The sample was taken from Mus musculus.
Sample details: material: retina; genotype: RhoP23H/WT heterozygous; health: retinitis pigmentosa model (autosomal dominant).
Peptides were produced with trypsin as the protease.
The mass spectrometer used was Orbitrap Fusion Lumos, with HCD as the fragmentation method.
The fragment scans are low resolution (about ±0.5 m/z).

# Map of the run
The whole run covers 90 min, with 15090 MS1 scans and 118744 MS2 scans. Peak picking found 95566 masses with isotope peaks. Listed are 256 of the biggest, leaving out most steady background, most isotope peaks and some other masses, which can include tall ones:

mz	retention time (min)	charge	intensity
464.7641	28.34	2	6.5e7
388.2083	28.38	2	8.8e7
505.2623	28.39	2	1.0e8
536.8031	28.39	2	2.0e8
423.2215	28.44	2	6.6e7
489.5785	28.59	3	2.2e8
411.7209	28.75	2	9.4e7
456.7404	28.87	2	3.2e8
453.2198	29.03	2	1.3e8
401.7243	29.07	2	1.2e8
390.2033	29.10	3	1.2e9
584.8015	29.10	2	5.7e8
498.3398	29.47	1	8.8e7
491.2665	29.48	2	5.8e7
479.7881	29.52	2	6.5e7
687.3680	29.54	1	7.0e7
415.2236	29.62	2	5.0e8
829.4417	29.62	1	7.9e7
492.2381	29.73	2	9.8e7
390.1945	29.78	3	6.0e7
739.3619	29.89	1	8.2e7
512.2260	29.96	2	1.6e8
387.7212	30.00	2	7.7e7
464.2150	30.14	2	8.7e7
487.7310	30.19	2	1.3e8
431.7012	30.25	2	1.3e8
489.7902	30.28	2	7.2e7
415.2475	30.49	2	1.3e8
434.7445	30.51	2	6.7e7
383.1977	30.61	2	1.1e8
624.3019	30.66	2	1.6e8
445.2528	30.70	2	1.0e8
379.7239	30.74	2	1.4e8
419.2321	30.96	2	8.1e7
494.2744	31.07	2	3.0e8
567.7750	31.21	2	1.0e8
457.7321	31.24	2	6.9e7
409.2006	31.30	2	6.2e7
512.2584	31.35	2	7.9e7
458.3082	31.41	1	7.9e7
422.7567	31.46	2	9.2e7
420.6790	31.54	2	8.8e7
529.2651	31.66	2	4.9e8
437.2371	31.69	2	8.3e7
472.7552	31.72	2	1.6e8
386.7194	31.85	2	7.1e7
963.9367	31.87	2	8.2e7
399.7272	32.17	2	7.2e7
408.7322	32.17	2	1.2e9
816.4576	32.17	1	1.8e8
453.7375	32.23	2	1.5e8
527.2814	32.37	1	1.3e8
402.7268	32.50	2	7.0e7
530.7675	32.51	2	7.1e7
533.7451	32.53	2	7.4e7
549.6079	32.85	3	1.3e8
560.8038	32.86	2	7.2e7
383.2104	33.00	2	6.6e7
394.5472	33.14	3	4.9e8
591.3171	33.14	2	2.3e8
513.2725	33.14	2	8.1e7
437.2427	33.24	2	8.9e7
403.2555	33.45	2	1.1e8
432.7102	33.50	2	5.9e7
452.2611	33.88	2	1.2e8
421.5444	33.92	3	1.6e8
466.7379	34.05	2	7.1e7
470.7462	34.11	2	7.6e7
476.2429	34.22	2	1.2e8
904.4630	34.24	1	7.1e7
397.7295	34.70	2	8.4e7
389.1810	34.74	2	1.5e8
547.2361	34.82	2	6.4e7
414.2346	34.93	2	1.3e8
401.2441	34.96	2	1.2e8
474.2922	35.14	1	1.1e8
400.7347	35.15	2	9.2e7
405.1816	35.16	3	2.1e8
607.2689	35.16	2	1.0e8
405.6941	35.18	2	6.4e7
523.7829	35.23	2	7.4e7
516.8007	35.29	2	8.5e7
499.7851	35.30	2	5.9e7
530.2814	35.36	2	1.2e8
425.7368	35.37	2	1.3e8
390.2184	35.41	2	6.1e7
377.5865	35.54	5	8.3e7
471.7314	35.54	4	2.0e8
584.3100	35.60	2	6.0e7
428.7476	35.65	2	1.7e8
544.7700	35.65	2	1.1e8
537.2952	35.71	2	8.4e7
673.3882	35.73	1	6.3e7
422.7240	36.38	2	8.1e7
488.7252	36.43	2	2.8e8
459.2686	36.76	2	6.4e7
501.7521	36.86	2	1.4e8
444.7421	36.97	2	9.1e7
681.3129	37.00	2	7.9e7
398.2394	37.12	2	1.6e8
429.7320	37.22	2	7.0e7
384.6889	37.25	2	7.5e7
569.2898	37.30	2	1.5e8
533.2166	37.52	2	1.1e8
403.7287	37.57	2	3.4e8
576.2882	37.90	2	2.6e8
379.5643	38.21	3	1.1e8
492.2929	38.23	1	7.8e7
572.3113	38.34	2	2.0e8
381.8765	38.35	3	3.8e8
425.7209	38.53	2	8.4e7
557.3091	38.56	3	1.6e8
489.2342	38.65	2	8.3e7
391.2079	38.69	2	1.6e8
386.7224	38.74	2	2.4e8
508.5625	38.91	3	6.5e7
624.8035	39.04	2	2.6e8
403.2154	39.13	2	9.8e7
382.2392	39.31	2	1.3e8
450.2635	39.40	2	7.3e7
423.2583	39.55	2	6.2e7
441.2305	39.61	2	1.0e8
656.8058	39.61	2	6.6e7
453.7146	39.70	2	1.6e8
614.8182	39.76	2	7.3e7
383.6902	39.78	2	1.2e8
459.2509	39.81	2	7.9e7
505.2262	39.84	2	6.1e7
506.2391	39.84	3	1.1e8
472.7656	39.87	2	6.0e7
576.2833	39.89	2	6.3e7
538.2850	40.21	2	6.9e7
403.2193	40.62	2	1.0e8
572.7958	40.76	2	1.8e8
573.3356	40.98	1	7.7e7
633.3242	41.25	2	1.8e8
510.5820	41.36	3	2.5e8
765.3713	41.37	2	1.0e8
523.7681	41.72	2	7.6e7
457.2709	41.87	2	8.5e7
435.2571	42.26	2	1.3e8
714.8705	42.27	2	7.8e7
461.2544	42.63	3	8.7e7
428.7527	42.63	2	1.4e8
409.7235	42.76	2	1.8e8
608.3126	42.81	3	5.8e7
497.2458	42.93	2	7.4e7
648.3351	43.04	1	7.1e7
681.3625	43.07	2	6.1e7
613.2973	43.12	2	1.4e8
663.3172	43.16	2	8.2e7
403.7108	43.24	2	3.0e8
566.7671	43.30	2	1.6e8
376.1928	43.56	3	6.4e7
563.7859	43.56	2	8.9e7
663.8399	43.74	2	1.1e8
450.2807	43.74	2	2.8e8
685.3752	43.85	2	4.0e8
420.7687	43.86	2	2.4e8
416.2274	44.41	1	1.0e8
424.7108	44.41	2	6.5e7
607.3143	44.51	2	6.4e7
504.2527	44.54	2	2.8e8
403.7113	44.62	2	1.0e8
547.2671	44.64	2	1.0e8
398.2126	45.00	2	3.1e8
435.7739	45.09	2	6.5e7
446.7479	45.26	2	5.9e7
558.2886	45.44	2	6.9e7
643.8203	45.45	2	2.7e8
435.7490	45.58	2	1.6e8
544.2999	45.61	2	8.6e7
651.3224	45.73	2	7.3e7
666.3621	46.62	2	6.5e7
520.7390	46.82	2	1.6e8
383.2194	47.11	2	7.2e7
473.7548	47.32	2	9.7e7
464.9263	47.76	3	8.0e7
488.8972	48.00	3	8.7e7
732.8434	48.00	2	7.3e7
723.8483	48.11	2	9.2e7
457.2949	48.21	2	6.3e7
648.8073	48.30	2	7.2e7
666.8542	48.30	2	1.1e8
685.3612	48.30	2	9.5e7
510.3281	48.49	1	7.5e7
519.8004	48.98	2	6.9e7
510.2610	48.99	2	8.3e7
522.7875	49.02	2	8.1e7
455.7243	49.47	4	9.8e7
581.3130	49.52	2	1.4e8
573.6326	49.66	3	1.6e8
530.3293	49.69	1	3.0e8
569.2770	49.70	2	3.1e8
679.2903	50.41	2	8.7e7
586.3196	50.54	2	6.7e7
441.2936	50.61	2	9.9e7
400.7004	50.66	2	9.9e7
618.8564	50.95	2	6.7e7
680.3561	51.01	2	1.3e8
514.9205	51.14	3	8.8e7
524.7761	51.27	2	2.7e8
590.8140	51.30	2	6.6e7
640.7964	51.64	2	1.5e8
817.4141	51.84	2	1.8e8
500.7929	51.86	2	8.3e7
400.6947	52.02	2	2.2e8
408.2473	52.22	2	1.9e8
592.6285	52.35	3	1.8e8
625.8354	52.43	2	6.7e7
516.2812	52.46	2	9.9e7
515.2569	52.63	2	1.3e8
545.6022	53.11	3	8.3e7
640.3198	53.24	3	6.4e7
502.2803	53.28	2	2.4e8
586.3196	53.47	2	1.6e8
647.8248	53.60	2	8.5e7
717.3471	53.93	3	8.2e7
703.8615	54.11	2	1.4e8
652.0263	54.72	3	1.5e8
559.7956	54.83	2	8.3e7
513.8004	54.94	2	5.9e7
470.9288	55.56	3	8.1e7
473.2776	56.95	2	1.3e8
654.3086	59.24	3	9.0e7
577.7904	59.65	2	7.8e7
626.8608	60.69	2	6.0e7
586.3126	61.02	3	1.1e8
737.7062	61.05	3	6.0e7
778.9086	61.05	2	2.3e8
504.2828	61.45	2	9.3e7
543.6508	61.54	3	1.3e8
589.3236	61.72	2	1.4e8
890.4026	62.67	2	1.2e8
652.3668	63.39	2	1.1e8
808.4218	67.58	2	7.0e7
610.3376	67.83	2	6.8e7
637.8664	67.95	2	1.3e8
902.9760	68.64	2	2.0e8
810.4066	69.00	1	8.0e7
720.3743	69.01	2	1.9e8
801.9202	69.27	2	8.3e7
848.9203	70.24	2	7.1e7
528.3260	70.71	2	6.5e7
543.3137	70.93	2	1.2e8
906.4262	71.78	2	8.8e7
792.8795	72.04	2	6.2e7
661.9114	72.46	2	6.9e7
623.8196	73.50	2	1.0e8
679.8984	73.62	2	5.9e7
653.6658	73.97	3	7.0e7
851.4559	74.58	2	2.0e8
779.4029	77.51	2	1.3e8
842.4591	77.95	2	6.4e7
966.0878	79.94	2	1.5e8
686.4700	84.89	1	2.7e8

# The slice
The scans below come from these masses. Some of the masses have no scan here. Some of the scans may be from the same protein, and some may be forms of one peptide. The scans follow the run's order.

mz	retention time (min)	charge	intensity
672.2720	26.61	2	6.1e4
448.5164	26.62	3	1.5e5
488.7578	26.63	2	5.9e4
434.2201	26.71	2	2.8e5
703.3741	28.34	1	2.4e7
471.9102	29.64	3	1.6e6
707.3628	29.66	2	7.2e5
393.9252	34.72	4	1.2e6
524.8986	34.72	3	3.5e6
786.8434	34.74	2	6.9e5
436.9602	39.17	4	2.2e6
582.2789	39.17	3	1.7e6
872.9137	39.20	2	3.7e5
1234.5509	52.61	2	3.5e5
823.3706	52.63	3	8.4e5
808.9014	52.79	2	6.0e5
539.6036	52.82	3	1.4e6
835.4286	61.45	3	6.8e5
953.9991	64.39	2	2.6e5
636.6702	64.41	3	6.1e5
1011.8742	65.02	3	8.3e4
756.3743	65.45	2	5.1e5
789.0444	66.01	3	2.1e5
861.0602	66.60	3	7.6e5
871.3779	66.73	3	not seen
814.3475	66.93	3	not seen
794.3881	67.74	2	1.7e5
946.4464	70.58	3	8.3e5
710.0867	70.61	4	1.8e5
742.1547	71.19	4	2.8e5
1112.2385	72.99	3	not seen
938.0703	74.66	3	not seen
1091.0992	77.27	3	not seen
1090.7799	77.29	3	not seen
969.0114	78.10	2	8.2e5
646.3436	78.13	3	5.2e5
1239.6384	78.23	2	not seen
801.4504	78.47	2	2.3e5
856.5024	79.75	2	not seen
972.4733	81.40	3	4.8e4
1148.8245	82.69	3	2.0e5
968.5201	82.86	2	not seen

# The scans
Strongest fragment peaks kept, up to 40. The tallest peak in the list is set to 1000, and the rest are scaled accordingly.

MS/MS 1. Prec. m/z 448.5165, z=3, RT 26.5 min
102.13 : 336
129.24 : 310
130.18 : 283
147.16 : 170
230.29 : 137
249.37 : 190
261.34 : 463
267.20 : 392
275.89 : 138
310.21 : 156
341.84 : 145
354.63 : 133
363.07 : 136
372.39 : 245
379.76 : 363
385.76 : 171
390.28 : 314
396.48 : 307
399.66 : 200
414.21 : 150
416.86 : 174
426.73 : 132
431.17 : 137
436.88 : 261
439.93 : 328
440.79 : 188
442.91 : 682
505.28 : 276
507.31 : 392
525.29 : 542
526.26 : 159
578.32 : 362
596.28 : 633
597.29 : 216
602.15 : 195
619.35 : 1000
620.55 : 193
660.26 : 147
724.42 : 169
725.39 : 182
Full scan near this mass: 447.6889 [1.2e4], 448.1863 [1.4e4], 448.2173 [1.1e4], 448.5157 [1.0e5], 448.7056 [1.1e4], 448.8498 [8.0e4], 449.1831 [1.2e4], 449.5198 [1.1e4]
Top hit: KEC(cam)NEDC(cam)NFK (confidence 0.90)
Protein: Fibroblast growth factor 7 (Fgf7, P36363)
Assignments: 442.91 = p-H2O+++ | 379.76 = b6-H2O++ | 390.28 = a3 or y3-H2O | 147.16 = y1 | 230.29 = a2

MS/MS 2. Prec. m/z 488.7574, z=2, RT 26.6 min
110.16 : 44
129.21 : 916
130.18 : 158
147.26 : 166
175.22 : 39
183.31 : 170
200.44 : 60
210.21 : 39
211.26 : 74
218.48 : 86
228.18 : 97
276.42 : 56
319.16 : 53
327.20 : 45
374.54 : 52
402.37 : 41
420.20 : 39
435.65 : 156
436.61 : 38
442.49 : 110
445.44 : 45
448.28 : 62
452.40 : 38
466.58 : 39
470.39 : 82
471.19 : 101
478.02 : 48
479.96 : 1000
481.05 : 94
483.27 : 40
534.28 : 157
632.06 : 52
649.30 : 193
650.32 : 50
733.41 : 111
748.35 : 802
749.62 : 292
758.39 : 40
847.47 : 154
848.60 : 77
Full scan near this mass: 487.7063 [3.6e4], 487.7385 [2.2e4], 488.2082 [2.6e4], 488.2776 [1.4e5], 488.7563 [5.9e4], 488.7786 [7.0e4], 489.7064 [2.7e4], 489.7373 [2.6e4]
Top hit: KDTTEQVR (confidence 0.99)
Protein: Ataxin-2 (Atxn2, O70305)
Assignments: 479.96 = p-H2O++ | 733.41 = y6 | 327.20 = b3-H2O | 402.37 = y3 | 175.22 = y1

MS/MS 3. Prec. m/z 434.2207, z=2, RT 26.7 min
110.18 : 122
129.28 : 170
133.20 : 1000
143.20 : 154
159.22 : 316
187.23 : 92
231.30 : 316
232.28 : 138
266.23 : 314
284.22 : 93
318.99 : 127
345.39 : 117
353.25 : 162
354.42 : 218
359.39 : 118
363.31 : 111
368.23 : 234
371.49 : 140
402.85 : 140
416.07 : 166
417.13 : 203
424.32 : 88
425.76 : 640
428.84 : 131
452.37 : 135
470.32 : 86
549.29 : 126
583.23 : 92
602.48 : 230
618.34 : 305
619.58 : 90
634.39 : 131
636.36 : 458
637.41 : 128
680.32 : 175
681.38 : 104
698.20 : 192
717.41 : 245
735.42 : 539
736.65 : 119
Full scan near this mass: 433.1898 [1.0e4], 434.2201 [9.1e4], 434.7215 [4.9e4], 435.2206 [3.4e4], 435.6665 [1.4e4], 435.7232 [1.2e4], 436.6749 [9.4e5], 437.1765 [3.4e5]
Top hit: KHPDASVN (confidence 0.98)
Protein: High mobility group protein B1 (Hmgb1, P63158)
Assignments: 133.20 = y1 | 735.42 = b7 | 636.36 = b6 | 266.23 = b2 | 618.34 = b6-H2O | 717.41 = b7-H2O | 602.48 = y6 | 637.41 = b6 M+1 | 549.29 = b5 | 110.18 = imm H | 363.31 = b3

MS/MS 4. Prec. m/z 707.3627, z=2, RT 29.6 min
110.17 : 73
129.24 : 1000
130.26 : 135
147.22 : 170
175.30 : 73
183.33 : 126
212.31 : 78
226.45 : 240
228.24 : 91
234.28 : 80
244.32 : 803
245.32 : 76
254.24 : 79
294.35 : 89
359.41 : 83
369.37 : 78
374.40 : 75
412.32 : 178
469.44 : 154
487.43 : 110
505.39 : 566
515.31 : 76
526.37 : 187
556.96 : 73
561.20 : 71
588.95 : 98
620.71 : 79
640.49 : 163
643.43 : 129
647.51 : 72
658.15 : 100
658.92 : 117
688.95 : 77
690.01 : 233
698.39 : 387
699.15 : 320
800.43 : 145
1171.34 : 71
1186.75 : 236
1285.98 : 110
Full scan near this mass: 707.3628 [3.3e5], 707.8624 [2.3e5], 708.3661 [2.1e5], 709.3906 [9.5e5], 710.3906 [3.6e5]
Top hit: KVGTEVC(cam)NGGPAPK (confidence 0.99)
Protein: Rod cGMP-specific 3',5'-cyclic phosphodiesterase subunit beta (Pde6b, P23440)
Assignments: 129.24 = y1-H2O | 244.32 = y2 | 698.39 = p-H2O++ | 1186.75 = y12 | 526.37 = y6 | 412.32 = y4 | 147.22 = y1 | 640.49 = y7 | 469.44 = y5 | 800.43 = y8 | 643.43 = y13++ | 487.43 = a5 | 228.24 = b2 | 369.37 = b4-NH3 | 515.31 = b5

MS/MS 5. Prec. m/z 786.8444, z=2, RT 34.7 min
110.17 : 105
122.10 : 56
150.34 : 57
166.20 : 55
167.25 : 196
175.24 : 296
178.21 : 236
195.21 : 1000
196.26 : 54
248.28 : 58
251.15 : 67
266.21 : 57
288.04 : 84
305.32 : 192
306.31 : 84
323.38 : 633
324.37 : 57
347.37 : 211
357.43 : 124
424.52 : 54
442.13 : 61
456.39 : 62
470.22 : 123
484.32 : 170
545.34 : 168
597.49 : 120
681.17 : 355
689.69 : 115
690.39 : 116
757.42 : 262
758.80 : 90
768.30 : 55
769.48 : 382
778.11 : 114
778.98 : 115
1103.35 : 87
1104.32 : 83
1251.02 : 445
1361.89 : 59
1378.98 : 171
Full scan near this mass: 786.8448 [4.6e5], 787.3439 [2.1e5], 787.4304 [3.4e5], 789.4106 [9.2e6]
Top hit: GHQFSC(cam)VC(cam)LHGDR (confidence 0.99)
Protein: ATP-dependent RNA helicase DDX1 (Ddx1, Q91VR5)
Assignments: 195.21 = b2 | 323.38 = b3 | 1251.02 = y10 | 681.17 = y11-H2O++ | 175.24 = y1 | 757.42 = y6 | 178.21 = b2-NH3 | 347.37 = y3 | 167.25 = a2 | 305.32 = b3-H2O | 1378.98 = y11 | 484.32 = y4 | 545.34 = b9++ | 470.22 = b4 | 597.49 = y5 | 778.11 = p-H2O++ | 110.17 = imm H | 758.80 = y12++ | 1103.35 = y9 | 442.13 = a4

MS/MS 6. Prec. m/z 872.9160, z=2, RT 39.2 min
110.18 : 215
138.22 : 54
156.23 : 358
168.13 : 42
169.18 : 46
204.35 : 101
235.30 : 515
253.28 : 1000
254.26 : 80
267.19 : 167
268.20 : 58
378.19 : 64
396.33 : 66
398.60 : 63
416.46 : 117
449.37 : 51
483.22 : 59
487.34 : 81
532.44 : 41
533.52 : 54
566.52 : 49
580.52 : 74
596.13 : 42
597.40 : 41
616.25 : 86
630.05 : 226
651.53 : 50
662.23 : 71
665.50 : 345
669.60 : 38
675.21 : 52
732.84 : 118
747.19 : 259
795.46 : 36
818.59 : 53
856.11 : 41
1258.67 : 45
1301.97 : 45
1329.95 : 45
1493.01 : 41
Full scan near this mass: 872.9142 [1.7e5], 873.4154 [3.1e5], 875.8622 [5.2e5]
Top hit: HEEHERPPFVAYPH (confidence 0.99)
Protein: Cytochrome c oxidase subunit 6A1, mitochondrial (Cox6a1, P43024)
Assignments: 253.28 = y2 | 235.30 = y2-H2O | 156.23 = y1 | 665.50 = b11++ | 747.19 = b12++ | 630.05 = b10++ | 267.19 = b2 | 416.46 = y3 | 487.34 = y4 | 580.52 = b9++ | 662.23 = b5 | 396.33 = b3 | 378.19 = b3-H2O | 138.22 = y1-H2O | 533.52 = b4 | 818.59 = b6 | 1329.95 = b11 | 1258.67 = b10 | 1493.01 = b12

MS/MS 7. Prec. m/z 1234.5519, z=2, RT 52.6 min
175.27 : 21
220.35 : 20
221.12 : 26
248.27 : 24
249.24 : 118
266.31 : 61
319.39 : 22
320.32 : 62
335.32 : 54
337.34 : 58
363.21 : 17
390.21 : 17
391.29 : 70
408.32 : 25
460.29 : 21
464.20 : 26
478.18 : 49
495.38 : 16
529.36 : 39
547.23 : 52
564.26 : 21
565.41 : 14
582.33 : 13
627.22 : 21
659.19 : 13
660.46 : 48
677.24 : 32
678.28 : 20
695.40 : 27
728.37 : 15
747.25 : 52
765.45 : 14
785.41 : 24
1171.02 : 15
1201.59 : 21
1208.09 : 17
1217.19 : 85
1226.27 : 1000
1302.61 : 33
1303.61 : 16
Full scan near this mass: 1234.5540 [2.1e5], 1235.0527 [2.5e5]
Top hit: QHAASSLSVDGLTAEDTGTYEC(cam)R (confidence 0.99)
Protein: Basigin (Bsg, P18572)
Assignments: 249.24 = b2-NH3 | 391.29 = b4-NH3 | 320.32 = b3-NH3 | 266.31 = b2 | 337.34 = b3 | 335.32 = y2 | 478.18 = b5-NH3 | 1302.61 = y11 | 677.24 = b7-H2O | 695.40 = b7 | 464.20 = y3 | 408.32 = b4 | 785.41 = y6 | 248.27 = b2-H2O | 319.39 = b3-H2O | 627.22 = y4 | 1201.59 = y10 | 175.27 = y1 | 564.26 = b6-H2O | 495.38 = b5 | 1303.61 = y11 M+1 | 728.37 = y5 | 765.45 = b8-NH3 | 582.33 = b6

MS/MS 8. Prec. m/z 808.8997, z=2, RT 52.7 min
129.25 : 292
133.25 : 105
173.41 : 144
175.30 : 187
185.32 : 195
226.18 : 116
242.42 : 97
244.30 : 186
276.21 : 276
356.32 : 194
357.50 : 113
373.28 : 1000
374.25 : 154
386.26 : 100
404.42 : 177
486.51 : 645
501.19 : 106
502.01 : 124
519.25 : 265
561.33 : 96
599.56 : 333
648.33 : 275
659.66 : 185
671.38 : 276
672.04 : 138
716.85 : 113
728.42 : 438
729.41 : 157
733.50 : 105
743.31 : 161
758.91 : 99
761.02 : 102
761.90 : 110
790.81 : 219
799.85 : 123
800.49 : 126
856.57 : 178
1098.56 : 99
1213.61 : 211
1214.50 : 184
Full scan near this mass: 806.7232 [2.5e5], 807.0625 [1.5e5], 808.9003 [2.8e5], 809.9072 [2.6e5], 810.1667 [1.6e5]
Top hit: C(cam)DKDEIQEILPTR (confidence 0.99)
Protein: Rod cGMP-specific 3',5'-cyclic phosphodiesterase subunit beta (Pde6b, P23440)
Assignments: 373.28 = y3 | 486.51 = y4 | 728.42 = y6 | 599.56 = y5 | 671.38 = y11++ or b11++ | 276.21 = y2 or b2 | 648.33 = b5 | 519.25 = b4 | 1213.61 = y10 | 175.30 = y1 | 1214.50 = y10 M+1 | 856.57 = y7 | 404.42 = b3 | 743.31 = b6-H2O | 729.41 = y6 M+1 | 374.25 = y3 M+1 | 799.85 = p-H2O++ | 501.19 = b4-H2O | 133.25 = a1 | 386.26 = b3-H2O | 1098.56 = y9

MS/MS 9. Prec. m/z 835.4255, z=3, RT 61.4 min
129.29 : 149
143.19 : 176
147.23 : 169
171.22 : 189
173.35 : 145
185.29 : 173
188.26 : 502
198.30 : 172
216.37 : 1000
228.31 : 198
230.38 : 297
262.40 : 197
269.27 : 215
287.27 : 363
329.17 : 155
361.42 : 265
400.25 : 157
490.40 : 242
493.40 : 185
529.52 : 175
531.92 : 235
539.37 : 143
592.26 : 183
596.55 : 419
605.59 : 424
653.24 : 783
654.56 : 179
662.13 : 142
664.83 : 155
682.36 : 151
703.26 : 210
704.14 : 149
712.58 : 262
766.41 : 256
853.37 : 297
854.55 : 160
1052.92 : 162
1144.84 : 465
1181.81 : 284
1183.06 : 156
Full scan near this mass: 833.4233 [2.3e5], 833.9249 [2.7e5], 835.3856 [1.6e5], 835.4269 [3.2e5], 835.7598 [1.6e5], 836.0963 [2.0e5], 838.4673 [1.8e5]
Top hit: NTALETLHQNSITQVSIYEVDK at M+1 (confidence 0.40); else NTALETLHQN(deam)SITQVSIYEVDK (confidence 0.25); else NTALETLHQ(deam)NSITQVSIYEVDK (confidence 0.15); else NTALETLHQNSITQ(deam)VSIYEVDK (confidence 0.10)
Protein: Actin-related protein 2/3 complex subunit 1A (Arpc1a, Q9R0Q6)
Assignments for the leading candidate: 216.37 = b2 | 653.24 = y5 or b12-H2O++ | 188.26 = a2 | 1144.84 = y20++ | 605.59 = b11++ | 596.55 = b11-H2O++ | 287.27 = b3 | 853.37 = y7 | 1181.81 = y10 | 361.42 = y3 | 712.58 = b13++ | 766.41 = y6 | 490.40 = y4 | 269.27 = b3-H2O | 262.40 = y2 | 529.52 = b5 | 198.30 = b2-H2O | 147.23 = y1 | 1052.92 = y18++ | 854.55 = y7 M+1 | 400.25 = b4 | 129.29 = y1-H2O | 662.13 = b12++

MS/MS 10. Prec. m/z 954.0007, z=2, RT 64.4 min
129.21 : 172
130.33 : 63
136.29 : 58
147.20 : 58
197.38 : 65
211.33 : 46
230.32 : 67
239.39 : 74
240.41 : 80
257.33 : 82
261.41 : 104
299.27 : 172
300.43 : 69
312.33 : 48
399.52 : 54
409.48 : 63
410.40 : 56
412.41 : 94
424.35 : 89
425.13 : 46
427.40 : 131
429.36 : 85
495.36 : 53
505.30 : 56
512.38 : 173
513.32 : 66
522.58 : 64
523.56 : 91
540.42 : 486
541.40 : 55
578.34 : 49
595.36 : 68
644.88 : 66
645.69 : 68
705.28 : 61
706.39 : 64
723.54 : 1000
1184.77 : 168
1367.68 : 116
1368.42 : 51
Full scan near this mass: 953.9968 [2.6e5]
Top hit: KQGLLPLTFADPSDYNK (confidence 0.99)
Protein: Aconitate hydratase, mitochondrial (Aco2, Q99KI0)
Assignments: 723.54 = y6 | 540.42 = b5 | 512.38 = a5 | 129.21 = y1-H2O | 1184.77 = b11 | 427.40 = b4 | 1367.68 = y12 | 261.41 = y2 | 523.56 = b5-NH3 | 424.35 = y3 | 257.33 = b2 | 240.41 = b2-NH3 | 239.39 = b2-H2O | 706.39 = y6-NH3 | 522.58 = b5-H2O | 409.48 = b4-H2O | 147.20 = y1 | 136.29 = imm Y | 541.40 = b5 M+1 | 399.52 = a4

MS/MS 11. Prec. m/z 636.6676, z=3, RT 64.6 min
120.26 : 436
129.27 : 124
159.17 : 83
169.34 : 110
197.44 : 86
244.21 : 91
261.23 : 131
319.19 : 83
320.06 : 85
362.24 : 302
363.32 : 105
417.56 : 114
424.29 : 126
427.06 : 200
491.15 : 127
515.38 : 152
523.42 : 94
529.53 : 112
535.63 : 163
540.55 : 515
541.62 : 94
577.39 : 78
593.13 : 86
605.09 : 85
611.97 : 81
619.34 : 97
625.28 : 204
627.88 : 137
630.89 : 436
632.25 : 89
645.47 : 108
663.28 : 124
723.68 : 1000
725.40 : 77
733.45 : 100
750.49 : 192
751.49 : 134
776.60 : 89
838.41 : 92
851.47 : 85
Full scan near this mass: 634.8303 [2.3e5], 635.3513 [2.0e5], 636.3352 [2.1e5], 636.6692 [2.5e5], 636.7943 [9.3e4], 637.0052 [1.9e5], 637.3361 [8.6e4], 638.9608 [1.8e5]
Top hit: KQGLLPLTFADPSDYNK at M+1 (confidence 0.90)
Protein: Aconitate hydratase, mitochondrial (Aco2, Q99KI0)
Assignments: 723.68 = y6 | 540.55 = b5 | 120.26 = imm F | 362.24 = y6++ | 750.49 = b7 | 535.63 = b10++ | 261.23 = y2 | 424.29 = y3 | 129.27 = b2++ or y1-H2O | 417.56 = b8-H2O++ | 733.45 = b7-NH3 or b14-H2O++ | 541.62 = b5 M+1 | 523.42 = b5-NH3 | 838.41 = y7 | 244.21 = y2-NH3 | 593.13 = b11++ | 851.47 = b8 | 319.19 = b6++

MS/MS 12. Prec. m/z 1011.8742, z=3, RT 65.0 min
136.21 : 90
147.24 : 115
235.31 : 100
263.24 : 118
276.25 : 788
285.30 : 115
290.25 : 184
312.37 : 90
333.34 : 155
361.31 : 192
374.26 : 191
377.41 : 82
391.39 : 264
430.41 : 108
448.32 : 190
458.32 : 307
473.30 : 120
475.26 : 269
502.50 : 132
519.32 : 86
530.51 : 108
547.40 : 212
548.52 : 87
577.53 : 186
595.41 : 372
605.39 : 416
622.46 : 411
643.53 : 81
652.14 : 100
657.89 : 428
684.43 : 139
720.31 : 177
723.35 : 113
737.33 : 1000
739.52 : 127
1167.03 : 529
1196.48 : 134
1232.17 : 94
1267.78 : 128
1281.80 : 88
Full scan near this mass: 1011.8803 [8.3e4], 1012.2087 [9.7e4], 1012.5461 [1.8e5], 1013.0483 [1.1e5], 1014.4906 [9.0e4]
Top hit: no peptide assigned

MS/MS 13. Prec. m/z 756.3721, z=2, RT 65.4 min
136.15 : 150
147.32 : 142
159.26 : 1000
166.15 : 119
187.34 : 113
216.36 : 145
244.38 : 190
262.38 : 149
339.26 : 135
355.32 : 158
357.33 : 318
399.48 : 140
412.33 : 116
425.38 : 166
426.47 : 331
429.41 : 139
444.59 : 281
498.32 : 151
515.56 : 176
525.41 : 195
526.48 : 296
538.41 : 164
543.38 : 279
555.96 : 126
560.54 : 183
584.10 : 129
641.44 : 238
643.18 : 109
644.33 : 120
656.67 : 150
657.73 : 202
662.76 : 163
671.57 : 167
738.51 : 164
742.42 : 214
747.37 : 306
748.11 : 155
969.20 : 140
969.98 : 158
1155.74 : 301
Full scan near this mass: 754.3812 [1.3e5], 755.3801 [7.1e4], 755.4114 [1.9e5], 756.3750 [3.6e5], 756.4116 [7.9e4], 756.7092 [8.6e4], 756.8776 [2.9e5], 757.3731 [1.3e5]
Top hit: LGWSVLNTDTYDK (confidence 0.99)
Protein: Rod cGMP-specific 3',5'-cyclic phosphodiesterase subunit beta (Pde6b, P23440)
Assignments: 159.26 = imm W | 426.47 = b4-H2O | 357.33 = b3 | 747.37 = p-H2O++ | 1155.74 = y10 | 526.48 = y4 | 543.38 = b5 | 641.44 = y5 | 742.42 = y6 | 525.41 = b5-H2O | 244.38 = y2-H2O | 671.57 = y11++ | 425.38 = y3 | 136.15 = imm Y | 656.67 = b6 | 262.38 = y2 | 147.32 = y1 | 339.26 = b3-H2O

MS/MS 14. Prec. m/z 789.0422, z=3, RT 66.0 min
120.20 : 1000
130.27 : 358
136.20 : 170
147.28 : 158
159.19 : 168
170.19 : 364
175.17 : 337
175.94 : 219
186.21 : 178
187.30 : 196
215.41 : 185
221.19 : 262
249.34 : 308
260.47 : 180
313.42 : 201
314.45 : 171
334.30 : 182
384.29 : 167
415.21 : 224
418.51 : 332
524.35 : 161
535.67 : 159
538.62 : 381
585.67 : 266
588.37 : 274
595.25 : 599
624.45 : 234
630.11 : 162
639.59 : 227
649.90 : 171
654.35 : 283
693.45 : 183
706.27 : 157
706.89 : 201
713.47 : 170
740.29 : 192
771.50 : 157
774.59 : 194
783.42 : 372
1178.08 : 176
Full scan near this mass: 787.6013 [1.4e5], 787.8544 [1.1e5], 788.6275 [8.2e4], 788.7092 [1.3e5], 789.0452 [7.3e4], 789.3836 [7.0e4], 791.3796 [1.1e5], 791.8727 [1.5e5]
Top hit: unknown

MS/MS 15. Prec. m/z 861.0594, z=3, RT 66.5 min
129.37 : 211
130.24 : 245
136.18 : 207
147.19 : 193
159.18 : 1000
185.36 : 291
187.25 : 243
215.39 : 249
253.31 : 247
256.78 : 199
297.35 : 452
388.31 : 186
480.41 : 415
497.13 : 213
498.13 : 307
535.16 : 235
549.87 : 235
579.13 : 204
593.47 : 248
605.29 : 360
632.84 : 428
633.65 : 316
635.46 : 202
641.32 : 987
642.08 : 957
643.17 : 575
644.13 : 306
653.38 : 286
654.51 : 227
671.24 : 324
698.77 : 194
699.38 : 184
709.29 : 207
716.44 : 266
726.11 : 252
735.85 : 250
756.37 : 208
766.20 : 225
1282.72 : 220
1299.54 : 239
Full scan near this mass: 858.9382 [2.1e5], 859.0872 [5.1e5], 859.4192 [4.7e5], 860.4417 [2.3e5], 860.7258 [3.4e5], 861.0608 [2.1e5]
Top hit: DHEDSSLQWSNPAQQTLYFGEK at M+1 (confidence 0.80)
Protein: Cell adhesion molecule 3 (Cadm3, Q99N28), if the peptide is right
Assignments: 159.18 = imm W | 641.32 = y11++ | 480.41 = y4 | 671.24 = b6 | 653.38 = b6-H2O | 593.47 = b10++ | 253.31 = b2 | 1299.54 = b11 | 549.87 = b9++ | 766.20 = b7-H2O | 497.13 = b4 | 756.37 = y6 | 136.18 = imm Y | 698.77 = b12++ or y12++ | 147.19 = y1

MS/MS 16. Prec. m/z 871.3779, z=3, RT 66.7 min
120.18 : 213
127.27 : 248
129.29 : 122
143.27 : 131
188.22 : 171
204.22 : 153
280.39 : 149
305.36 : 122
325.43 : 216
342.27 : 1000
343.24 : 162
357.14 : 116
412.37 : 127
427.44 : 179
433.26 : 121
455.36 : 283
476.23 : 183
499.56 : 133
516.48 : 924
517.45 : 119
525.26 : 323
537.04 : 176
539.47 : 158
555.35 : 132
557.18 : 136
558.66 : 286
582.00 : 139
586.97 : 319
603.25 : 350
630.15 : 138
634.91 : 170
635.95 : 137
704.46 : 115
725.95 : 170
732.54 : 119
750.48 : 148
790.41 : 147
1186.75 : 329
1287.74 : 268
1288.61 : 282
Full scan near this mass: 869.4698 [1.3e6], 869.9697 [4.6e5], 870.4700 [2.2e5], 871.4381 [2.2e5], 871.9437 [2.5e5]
Top hit: DMHGDSEYNIMFGPDIC(cam)GPGTKK(carb) (confidence 0.20); else DMHGDSEYNIMFGPDIC(cam)GPGTK(carb)K (confidence 0.15)
Protein: Calreticulin (Calr, P14211), if the peptide is right
Assignments for the leading candidate: 525.26 = b9++ | 586.97 = y11++ | 120.18 = imm F | 476.23 = y4 | 725.95 = y13++ | 790.41 = y7 | 582.00 = b10++ | 630.15 = y6 | 555.35 = y5-H2O

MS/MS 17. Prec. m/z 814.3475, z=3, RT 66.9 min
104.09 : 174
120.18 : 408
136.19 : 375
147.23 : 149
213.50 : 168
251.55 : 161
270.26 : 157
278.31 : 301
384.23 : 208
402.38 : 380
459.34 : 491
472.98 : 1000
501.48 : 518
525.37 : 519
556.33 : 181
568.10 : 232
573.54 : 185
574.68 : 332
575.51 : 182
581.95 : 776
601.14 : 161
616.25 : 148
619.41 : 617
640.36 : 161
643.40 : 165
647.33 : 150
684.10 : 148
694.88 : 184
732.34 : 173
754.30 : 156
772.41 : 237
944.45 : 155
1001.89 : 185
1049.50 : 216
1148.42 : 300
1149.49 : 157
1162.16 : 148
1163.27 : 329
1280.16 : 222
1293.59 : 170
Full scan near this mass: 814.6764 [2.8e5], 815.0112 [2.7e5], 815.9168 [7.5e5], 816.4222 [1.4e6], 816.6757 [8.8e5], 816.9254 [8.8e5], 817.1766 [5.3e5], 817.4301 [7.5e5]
Top hit: DMHGDSEYNIMFGPDIC(cam)GPGTK (confidence 0.99)
Protein: Calreticulin (Calr, P14211)
Assignments: 472.98 = y9++ | 581.95 = b10++ | 619.41 = y6 | 525.37 = b9++ | 501.48 = y10++ | 459.34 = y5 | 120.18 = imm F | 402.38 = y4 | 136.19 = imm Y | 574.68 = y11++ | 1163.27 = y21++ | 1148.42 = b21++ | 772.41 = b7 | 1049.50 = b9 | 384.23 = b3 | 556.33 = b5 | 104.09 = imm M | 1293.59 = b11 | 643.40 = b6 | 640.36 = y12++ | 754.30 = y14++ or b7-H2O | 944.45 = y9 | 647.33 = b11++ | 147.23 = y1

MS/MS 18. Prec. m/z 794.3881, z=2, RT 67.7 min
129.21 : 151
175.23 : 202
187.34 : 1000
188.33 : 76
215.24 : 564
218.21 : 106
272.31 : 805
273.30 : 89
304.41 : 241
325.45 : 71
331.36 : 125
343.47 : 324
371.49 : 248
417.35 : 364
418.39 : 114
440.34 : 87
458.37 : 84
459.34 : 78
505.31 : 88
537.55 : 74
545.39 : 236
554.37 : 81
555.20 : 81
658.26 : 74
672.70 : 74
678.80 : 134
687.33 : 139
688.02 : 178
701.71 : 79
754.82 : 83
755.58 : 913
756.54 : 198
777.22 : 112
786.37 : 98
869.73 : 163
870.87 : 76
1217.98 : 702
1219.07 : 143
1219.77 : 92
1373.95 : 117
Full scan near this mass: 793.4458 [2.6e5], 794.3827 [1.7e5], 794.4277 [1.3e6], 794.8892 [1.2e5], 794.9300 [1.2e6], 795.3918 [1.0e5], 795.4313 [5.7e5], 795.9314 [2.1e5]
Top hit: C(cam)GIQMYYELGVVR (confidence 0.90)
Protein: Rod cGMP-specific 3',5'-cyclic phosphodiesterase subunit beta (Pde6b, P23440)
Assignments: 175.23 = y1 | 331.36 = b3 | 218.21 = b2 | 786.37 = p-NH3++ | 672.70 = y6

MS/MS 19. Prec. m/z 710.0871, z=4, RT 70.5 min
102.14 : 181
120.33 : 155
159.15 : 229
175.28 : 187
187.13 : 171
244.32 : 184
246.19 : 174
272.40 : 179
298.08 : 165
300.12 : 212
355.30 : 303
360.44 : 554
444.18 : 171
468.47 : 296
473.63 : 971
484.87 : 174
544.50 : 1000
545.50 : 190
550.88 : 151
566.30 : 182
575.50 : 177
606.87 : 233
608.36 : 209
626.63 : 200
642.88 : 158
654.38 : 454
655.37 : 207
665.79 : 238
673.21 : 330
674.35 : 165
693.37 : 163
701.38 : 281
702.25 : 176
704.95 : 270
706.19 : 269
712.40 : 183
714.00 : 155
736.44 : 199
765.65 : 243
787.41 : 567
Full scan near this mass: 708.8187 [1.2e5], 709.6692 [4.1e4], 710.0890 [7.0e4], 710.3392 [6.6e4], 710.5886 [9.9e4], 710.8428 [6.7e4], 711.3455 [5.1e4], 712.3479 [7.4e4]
Top hit: PAWLWGAEMGANEHGVC(cam)IANEAINAR (confidence 0.99)
Protein: Secernin-1 (Scrn1, Q9CZC8)
Assignments: 544.50 = y5 | 473.63 = y4 | 787.41 = y7 | 360.44 = y3 | 654.38 = b5 | 673.21 = y6 | 355.30 = b3 | 468.47 = b4 | 159.15 = imm W | 655.37 = b5 M+1 | 545.50 = y5 M+1 | 175.28 = y1 | 246.19 = y2 | 674.35 = y6 M+1

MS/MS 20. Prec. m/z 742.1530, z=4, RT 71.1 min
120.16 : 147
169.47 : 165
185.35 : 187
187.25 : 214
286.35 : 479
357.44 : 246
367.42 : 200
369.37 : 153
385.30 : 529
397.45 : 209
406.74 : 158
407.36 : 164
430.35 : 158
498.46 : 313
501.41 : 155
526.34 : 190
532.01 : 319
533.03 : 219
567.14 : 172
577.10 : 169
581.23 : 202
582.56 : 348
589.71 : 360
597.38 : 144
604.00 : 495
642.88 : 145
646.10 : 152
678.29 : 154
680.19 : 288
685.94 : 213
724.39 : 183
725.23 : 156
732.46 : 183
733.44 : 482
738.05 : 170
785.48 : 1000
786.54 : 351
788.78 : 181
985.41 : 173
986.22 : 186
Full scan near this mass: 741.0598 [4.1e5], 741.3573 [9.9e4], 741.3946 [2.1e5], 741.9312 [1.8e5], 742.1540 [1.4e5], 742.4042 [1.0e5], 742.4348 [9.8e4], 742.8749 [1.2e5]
Top hit: unknown

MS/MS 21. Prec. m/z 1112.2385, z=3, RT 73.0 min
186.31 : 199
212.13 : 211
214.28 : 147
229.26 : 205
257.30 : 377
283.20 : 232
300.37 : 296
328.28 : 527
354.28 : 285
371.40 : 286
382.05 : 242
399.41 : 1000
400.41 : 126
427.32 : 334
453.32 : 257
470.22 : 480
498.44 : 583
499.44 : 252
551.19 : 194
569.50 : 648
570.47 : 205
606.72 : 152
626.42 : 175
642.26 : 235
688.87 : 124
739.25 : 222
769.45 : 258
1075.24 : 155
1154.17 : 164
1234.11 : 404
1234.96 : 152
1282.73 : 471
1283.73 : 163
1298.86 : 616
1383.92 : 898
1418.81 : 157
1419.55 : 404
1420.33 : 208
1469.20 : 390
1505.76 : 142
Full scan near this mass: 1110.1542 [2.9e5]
Top hit: no confident match

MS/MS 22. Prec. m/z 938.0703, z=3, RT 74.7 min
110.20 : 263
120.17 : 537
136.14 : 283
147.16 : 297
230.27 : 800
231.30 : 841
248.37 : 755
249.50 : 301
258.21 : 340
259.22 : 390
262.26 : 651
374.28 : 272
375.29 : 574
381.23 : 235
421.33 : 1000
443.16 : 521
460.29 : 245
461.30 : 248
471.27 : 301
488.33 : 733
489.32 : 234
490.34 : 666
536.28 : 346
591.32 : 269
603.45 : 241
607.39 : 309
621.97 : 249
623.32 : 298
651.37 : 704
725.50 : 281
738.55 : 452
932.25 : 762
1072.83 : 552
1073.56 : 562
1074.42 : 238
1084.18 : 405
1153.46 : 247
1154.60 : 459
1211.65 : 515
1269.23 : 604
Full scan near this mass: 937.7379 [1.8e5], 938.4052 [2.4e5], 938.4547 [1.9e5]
Top hit: QFDNYGEEFTMHDTIGC(cam)YLDIDK at M+1 (confidence 0.60); else QFDN(deam)YGEEFTMHDTIGC(cam)YLDIDK (confidence 0.15)
Protein: ATP-dependent RNA helicase DDX1 (Ddx1, Q91VR5), if the peptide is right
Assignments for the leading candidate: 248.37 = a2 | 490.34 = y4 | 262.26 = y2 | 375.29 = y3 | 1072.83 = y18++ | 120.17 = imm F | 259.22 = b2-NH3 | 258.21 = b2-H2O | 147.16 = y1 | 136.14 = imm Y | 725.50 = y12++ or b6 | 374.28 = b3-NH3 | 110.20 = imm H | 603.45 = y5

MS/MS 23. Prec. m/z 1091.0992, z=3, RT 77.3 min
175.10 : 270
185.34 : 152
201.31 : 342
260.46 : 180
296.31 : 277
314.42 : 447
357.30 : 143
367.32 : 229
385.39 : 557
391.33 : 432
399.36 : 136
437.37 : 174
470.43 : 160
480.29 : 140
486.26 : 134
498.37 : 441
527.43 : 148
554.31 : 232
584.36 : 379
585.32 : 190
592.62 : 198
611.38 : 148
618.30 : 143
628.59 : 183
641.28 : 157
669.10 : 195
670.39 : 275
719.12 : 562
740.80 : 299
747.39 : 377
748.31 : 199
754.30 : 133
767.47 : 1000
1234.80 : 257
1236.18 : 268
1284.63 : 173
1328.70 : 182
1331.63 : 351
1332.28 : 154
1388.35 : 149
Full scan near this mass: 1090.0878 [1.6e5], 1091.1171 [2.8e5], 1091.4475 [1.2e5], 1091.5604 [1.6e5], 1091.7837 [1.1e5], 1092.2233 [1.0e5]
Top hit: DC(cam)N(deam)THDSLLQVC(cam)DDYSLEDNEYFFDR (confidence 0.35); else DC(cam)NTHDSLLQ(deam)VC(cam)DDYSLEDNEYFFDR (confidence 0.15); else DC(cam)NTHDSLLQVC(cam)DDYSLEDNEYFFDR at M+1 (confidence 0.10)
Protein: Potassium voltage-gated channel subfamily B member 1 (Kcnb1, Q03717), if the peptide is right
Assignments for the leading candidate: 391.33 = b3 | 584.36 = y4 | 747.39 = y5 | 175.10 = y1 | 1234.80 = y9 | 748.31 = y5 M+1 | 585.32 = y4 M+1 | 437.37 = y3 | 1284.63 = b11 | 611.38 = b5-H2O

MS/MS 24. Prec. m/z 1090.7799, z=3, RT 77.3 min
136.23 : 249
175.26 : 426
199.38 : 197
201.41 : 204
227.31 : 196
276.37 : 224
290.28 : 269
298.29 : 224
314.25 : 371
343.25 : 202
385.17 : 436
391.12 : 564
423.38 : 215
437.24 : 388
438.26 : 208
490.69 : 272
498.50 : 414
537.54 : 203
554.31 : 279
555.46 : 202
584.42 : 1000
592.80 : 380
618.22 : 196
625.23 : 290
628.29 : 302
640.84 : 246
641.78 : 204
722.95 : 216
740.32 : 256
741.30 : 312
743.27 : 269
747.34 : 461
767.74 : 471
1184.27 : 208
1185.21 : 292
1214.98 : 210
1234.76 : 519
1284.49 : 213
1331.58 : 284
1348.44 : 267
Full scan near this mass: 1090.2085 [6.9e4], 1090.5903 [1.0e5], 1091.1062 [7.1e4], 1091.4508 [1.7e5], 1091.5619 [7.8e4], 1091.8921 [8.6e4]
Top hit: DC(cam)NTHDSLLQVC(cam)DDYSLEDNEYFFDR (confidence 0.90)
Protein: Potassium voltage-gated channel subfamily B member 1 (Kcnb1, Q03717)
Assignments: 584.42 = y4 | 1234.76 = y9 | 747.34 = y5 | 175.26 = y1 | 437.24 = y3 | 592.80 = b10++ | 628.29 = b5 | 290.28 = y2 | 743.27 = b6 | 136.23 = imm Y | 276.37 = b2 | 618.22 = y9++

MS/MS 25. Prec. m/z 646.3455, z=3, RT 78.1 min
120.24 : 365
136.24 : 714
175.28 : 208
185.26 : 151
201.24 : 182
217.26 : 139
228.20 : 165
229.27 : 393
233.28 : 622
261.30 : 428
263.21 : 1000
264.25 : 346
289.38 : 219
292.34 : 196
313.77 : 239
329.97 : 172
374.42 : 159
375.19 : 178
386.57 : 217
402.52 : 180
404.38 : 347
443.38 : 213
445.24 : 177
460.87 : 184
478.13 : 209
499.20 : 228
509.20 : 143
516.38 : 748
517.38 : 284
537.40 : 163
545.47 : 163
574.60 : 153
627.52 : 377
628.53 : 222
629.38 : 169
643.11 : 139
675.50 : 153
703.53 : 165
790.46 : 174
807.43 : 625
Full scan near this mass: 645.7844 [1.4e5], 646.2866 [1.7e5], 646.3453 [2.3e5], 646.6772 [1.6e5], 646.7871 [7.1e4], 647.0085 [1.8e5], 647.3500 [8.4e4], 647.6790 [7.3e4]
Top hit: FLLAEESLNIYQNLNR (confidence 0.99)
Protein: Rod cGMP-specific 3',5'-cyclic phosphodiesterase subunit beta (Pde6b, P23440)
Assignments: 516.38 = y4 | 136.24 = imm Y | 807.43 = y6 | 233.28 = a2 | 261.30 = b2 | 120.24 = imm F | 404.38 = y6++ | 517.38 = y4 M+1 | 289.38 = y2 | 443.38 = b8-H2O++ | 175.28 = y1 | 460.87 = y7++ | 402.52 = y3 | 445.24 = b4 | 790.46 = b7 | 703.53 = b6 | 374.42 = b3 | 574.60 = y9++ or b5 | 675.50 = a6

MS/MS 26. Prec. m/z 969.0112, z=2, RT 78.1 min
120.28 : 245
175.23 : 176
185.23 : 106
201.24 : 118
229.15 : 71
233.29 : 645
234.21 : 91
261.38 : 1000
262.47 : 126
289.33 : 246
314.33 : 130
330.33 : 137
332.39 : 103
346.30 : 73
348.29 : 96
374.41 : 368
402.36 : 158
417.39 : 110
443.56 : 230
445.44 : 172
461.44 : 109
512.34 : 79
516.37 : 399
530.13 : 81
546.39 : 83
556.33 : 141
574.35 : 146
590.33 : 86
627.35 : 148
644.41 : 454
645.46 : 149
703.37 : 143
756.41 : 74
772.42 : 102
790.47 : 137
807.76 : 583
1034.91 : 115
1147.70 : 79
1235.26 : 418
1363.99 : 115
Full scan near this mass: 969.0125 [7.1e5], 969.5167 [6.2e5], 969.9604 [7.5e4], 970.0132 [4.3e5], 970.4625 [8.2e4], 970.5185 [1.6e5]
The same neutral mass as scan 25, at another charge and at about the same time. Recurring here: scan 25's b4, b6, b7, y1, y2, y3, y4 and y6.
Top hit: FLLAEESLNIYQNLNR (confidence 0.99)
Protein: Rod cGMP-specific 3',5'-cyclic phosphodiesterase subunit beta (Pde6b, P23440)
Assignments: 261.38 = b2 | 233.29 = a2 | 807.76 = y6 | 644.41 = y5 | 516.37 = y4 | 374.41 = b3 | 289.33 = y2 | 175.23 = y1 | 445.44 = b4 | 402.36 = y3 | 645.46 = y5 M+1 | 627.35 = y5-NH3 | 574.35 = b5 | 703.37 = b6 | 556.33 = b5-H2O | 790.47 = b7 | 1363.99 = y11 | 1034.91 = y8 | 417.39 = a4 | 772.42 = b7-H2O | 546.39 = a5 | 1147.70 = y9 | 346.30 = a3

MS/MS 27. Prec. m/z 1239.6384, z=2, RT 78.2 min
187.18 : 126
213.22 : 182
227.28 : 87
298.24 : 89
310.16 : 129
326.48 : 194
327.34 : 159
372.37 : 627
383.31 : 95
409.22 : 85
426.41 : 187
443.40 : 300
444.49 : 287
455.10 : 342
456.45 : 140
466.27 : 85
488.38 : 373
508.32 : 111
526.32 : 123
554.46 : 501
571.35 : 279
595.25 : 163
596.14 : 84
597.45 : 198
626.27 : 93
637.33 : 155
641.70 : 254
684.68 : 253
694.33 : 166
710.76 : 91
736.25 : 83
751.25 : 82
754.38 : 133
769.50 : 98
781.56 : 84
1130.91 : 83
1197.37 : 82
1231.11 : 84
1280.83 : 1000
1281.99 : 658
Top hit: GEVSAPDLEVSLPGVEVDIQAPGAK at M+1 (confidence 0.75)
Protein: AHNAK nucleoprotein 2 (Ahnak2, A0A7N9VR94), if the peptide is right
Assignments: 1280.83 = y13 | 1281.99 = y13 M+1 | 372.37 = y4 | 554.46 = y6-NH3 | 443.40 = y5 | 571.35 = y6 | 684.68 = y7 | 426.41 = y5-NH3 or b5-H2O | 187.18 = b2 | 769.50 = b8 | 781.56 = y8-H2O or y16-H2O++

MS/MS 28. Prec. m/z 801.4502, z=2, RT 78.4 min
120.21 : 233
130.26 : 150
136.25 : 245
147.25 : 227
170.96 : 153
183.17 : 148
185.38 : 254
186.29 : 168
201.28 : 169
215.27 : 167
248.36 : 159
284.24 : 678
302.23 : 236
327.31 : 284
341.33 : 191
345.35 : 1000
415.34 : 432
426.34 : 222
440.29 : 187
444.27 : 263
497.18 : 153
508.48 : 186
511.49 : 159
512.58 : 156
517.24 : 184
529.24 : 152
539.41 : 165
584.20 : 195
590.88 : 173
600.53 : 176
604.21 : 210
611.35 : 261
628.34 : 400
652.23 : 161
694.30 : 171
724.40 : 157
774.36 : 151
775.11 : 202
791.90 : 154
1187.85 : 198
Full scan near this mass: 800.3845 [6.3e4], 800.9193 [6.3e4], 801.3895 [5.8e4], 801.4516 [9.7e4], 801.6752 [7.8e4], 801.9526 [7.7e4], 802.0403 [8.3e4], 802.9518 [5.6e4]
Top hit: STLLNVLSGLC(cam)VPTK (confidence 0.99)
Protein: ABC-type organic anion transporter ABCA8A (Abca8a, Q8K442)
Assignments: 345.35 = y3 | 284.24 = b3-H2O | 415.34 = b4 | 628.34 = b6 | 327.31 = y3-H2O | 444.27 = y4 | 611.35 = b6-NH3 | 302.23 = b3 | 147.25 = y1 | 426.34 = y4-H2O | 604.21 = y5 | 1187.85 = y11 | 600.53 = a6 | 511.49 = b5-H2O | 248.36 = y2 | 724.40 = b7-NH3 | 170.96 = b2-H2O | 529.24 = b5 | 774.36 = y7

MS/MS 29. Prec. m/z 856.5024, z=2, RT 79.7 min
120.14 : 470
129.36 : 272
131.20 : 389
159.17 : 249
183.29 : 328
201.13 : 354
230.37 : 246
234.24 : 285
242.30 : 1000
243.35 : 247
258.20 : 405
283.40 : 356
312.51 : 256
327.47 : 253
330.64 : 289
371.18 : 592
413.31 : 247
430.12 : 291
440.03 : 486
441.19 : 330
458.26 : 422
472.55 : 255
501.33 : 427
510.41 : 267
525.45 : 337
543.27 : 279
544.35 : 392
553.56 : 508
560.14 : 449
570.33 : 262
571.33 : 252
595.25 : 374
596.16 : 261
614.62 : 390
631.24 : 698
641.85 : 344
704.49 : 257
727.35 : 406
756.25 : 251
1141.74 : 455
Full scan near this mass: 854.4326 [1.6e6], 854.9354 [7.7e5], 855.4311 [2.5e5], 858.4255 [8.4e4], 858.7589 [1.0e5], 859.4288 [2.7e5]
Top hit: LQESLGQSAAIIAALVK (confidence 0.99)
Protein: D-ribitol-5-phosphate cytidylyltransferase (Crppa, Q5RJG7)
Assignments: 242.30 = b2 | 371.18 = b3 | 1141.74 = y12 | 501.33 = y5 | 458.26 = b4 | 727.35 = y7 | 614.62 = y6 | 430.12 = y4 or a4 | 543.27 = a5 or y11++ | 756.25 = b7 | 413.31 = y4-NH3

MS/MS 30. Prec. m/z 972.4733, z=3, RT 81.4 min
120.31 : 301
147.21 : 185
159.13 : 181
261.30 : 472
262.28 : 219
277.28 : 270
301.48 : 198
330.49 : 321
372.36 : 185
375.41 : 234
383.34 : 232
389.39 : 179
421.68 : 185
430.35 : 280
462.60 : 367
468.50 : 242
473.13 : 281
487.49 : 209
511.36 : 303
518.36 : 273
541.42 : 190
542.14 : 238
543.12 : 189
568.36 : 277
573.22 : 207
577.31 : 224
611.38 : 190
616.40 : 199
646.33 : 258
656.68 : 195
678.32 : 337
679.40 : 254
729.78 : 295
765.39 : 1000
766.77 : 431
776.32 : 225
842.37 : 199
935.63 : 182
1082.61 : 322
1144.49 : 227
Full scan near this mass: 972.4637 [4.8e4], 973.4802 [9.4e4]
Top hit: EFLQGATITEASAGNDDIFGLSTDSLSR (confidence 0.90)
Protein: Rab-3A-interacting protein (Rab3ip, Q68EF0)
Assignments: 765.39 = y7 | 462.60 = y4 | 678.32 = y6 | 1082.61 = y10 | 120.31 = imm F | 518.36 = b4 | 277.28 = b2 | 646.33 = b6 | 468.50 = y9++ | 542.14 = y10++ | 375.41 = y3 | 383.34 = y7++ | 577.31 = y5 | 372.36 = b3-H2O | 935.63 = y9

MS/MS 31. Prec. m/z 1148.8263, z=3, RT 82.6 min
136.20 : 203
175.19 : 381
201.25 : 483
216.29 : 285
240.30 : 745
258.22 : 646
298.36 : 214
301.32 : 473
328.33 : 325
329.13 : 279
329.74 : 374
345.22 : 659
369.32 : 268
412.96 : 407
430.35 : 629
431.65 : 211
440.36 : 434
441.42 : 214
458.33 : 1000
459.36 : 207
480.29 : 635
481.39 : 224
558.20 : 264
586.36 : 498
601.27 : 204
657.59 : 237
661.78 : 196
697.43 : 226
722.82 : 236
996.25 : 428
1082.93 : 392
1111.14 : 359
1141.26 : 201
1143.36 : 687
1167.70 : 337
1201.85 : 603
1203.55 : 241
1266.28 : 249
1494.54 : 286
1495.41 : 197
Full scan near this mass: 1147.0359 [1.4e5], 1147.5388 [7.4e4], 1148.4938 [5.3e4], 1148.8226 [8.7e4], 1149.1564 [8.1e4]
Top hit: LSGAEPDDEEYQEFEEMLEHAEAAQDFASR at M+1 (confidence 0.65); else LSGAEPDDEEYQEFEEMLEHAEAAQ(deam)DFASR (confidence 0.10); else LSGAEPDDEEYQ(deam)EFEEMLEHAEAAQDFASR (confidence 0.05)
Protein: Vacuole membrane protein 1 (Vmp1, Q99KU0)
Assignments for the leading candidate: 458.33 = b5 | 258.22 = b3 | 480.29 = y4 | 201.25 = b2 | 440.36 = b5-H2O | 996.25 = y25+++ | 175.19 = y1 | 722.82 = y13++ | 481.39 = y4 M+1 | 298.36 = y5++ | 459.36 = b5 M+1 | 136.20 = imm Y

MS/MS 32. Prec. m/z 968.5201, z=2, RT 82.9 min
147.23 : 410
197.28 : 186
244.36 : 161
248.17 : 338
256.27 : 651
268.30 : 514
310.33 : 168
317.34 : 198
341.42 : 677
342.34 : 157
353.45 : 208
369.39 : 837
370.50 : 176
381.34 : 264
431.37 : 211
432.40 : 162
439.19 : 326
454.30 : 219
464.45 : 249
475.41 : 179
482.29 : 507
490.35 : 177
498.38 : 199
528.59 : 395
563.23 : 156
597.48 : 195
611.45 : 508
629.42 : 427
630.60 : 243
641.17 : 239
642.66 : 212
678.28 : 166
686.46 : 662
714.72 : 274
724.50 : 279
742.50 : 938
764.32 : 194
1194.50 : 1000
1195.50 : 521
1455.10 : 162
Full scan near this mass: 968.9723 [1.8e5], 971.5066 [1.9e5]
Top hit: TPGIIFIPGYLSNMN(deam)GIK (confidence 0.95)
Protein: Palmitoyl-protein thioesterase ABHD10, mitochondrial (Abhd10, Q6PE15)
Assignments: 1194.50 = y11 | 742.50 = b7 | 369.39 = b4 | 256.27 = b3 | 1195.50 = y11 M+1 | 611.45 = b6-H2O | 482.29 = b5 | 629.42 = b6 | 147.23 = y1 | 724.50 = b7-H2O | 464.45 = b5-H2O | 454.30 = a5 | 317.34 = y3 | 764.32 = y7 | 370.50 = b4 M+1 | 563.23 = y5

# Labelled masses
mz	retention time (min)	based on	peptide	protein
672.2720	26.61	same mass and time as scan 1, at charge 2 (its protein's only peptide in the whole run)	KEC(cam)NEDC(cam)NFK	Fgf7 (rests on one peptide)
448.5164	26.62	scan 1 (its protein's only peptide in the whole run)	KEC(cam)NEDC(cam)NFK	Fgf7 (rests on one peptide)
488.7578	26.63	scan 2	KDTTEQVR	Atxn2
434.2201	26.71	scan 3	KHPDASVN	Hmgb1
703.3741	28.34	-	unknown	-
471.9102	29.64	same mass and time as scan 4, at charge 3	KVGTEVC(cam)NGGPAPK	Pde6b
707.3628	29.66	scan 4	KVGTEVC(cam)NGGPAPK	Pde6b
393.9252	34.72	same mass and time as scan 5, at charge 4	GHQFSC(cam)VC(cam)LHGDR	Ddx1
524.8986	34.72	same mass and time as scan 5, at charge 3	GHQFSC(cam)VC(cam)LHGDR	Ddx1
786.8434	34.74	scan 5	GHQFSC(cam)VC(cam)LHGDR	Ddx1
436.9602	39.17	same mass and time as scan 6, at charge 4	HEEHERPPFVAYPH	Cox6a1
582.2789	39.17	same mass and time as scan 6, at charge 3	HEEHERPPFVAYPH	Cox6a1
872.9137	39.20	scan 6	HEEHERPPFVAYPH	Cox6a1
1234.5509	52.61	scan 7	QHAASSLSVDGLTAEDTGTYEC(cam)R	Bsg
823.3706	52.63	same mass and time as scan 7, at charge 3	QHAASSLSVDGLTAEDTGTYEC(cam)R	Bsg
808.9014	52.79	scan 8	C(cam)DKDEIQEILPTR	Pde6b
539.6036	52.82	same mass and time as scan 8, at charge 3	C(cam)DKDEIQEILPTR	Pde6b
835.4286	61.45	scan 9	NTALETLHQNSITQVSIYEVDK at M+1 (modification uncertain)	Arpc1a
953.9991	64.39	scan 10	KQGLLPLTFADPSDYNK	Aco2
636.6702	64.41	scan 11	KQGLLPLTFADPSDYNK at M+1	Aco2
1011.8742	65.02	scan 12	unknown	-
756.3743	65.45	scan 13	LGWSVLNTDTYDK	Pde6b
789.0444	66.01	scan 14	unknown	-
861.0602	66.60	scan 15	DHEDSSLQWSNPAQQTLYFGEK at M+1 (uncertain)	Cadm3, if the peptide is right
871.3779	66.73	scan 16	DMHGDSEYNIMFGPDIC(cam)GPGTKK(carb) (only a guess)	Calr, if the peptide is right
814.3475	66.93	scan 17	DMHGDSEYNIMFGPDIC(cam)GPGTK	Calr
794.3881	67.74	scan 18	C(cam)GIQMYYELGVVR	Pde6b
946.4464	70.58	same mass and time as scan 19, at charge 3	PAWLWGAEMGANEHGVC(cam)IANEAINAR	Scrn1
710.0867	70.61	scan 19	PAWLWGAEMGANEHGVC(cam)IANEAINAR	Scrn1
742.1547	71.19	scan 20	unknown	-
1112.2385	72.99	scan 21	unknown	-
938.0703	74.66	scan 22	QFDNYGEEFTMHDTIGC(cam)YLDIDK at M+1 (uncertain)	Ddx1, if the peptide is right
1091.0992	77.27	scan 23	DC(cam)N(deam)THDSLLQVC(cam)DDYSLEDNEYFFDR (only a guess)	Kcnb1, if the peptide is right
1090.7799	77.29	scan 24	DC(cam)NTHDSLLQVC(cam)DDYSLEDNEYFFDR	Kcnb1
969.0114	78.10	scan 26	FLLAEESLNIYQNLNR	Pde6b
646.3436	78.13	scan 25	FLLAEESLNIYQNLNR	Pde6b
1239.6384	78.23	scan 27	GEVSAPDLEVSLPGVEVDIQAPGAK at M+1 (uncertain)	Ahnak2, if the peptide is right
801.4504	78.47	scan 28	STLLNVLSGLC(cam)VPTK	Abca8a
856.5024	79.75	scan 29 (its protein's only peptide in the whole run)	LQESLGQSAAIIAALVK	Crppa (rests on one peptide)
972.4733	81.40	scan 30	EFLQGATITEASAGNDDIFGLSTDSLSR	Rab3ip
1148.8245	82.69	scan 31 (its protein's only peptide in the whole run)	LSGAEPDDEEYQEFEEMLEHAEAAQDFASR at M+1 (modification uncertain)	Vmp1 (rests on one peptide)
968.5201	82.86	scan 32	TPGIIFIPGYLSNMN(deam)GIK	Abhd10

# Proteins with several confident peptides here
- Scans 4, 8, 13, 18, 25 and 26: 5 peptides of Rod cGMP-specific 3',5'-cyclic phosphodiesterase subunit beta (Pde6b, P23440). These scans cover residues 425-437, 458-470, 519-531, 635-650 and 836-849 of its 856 residues.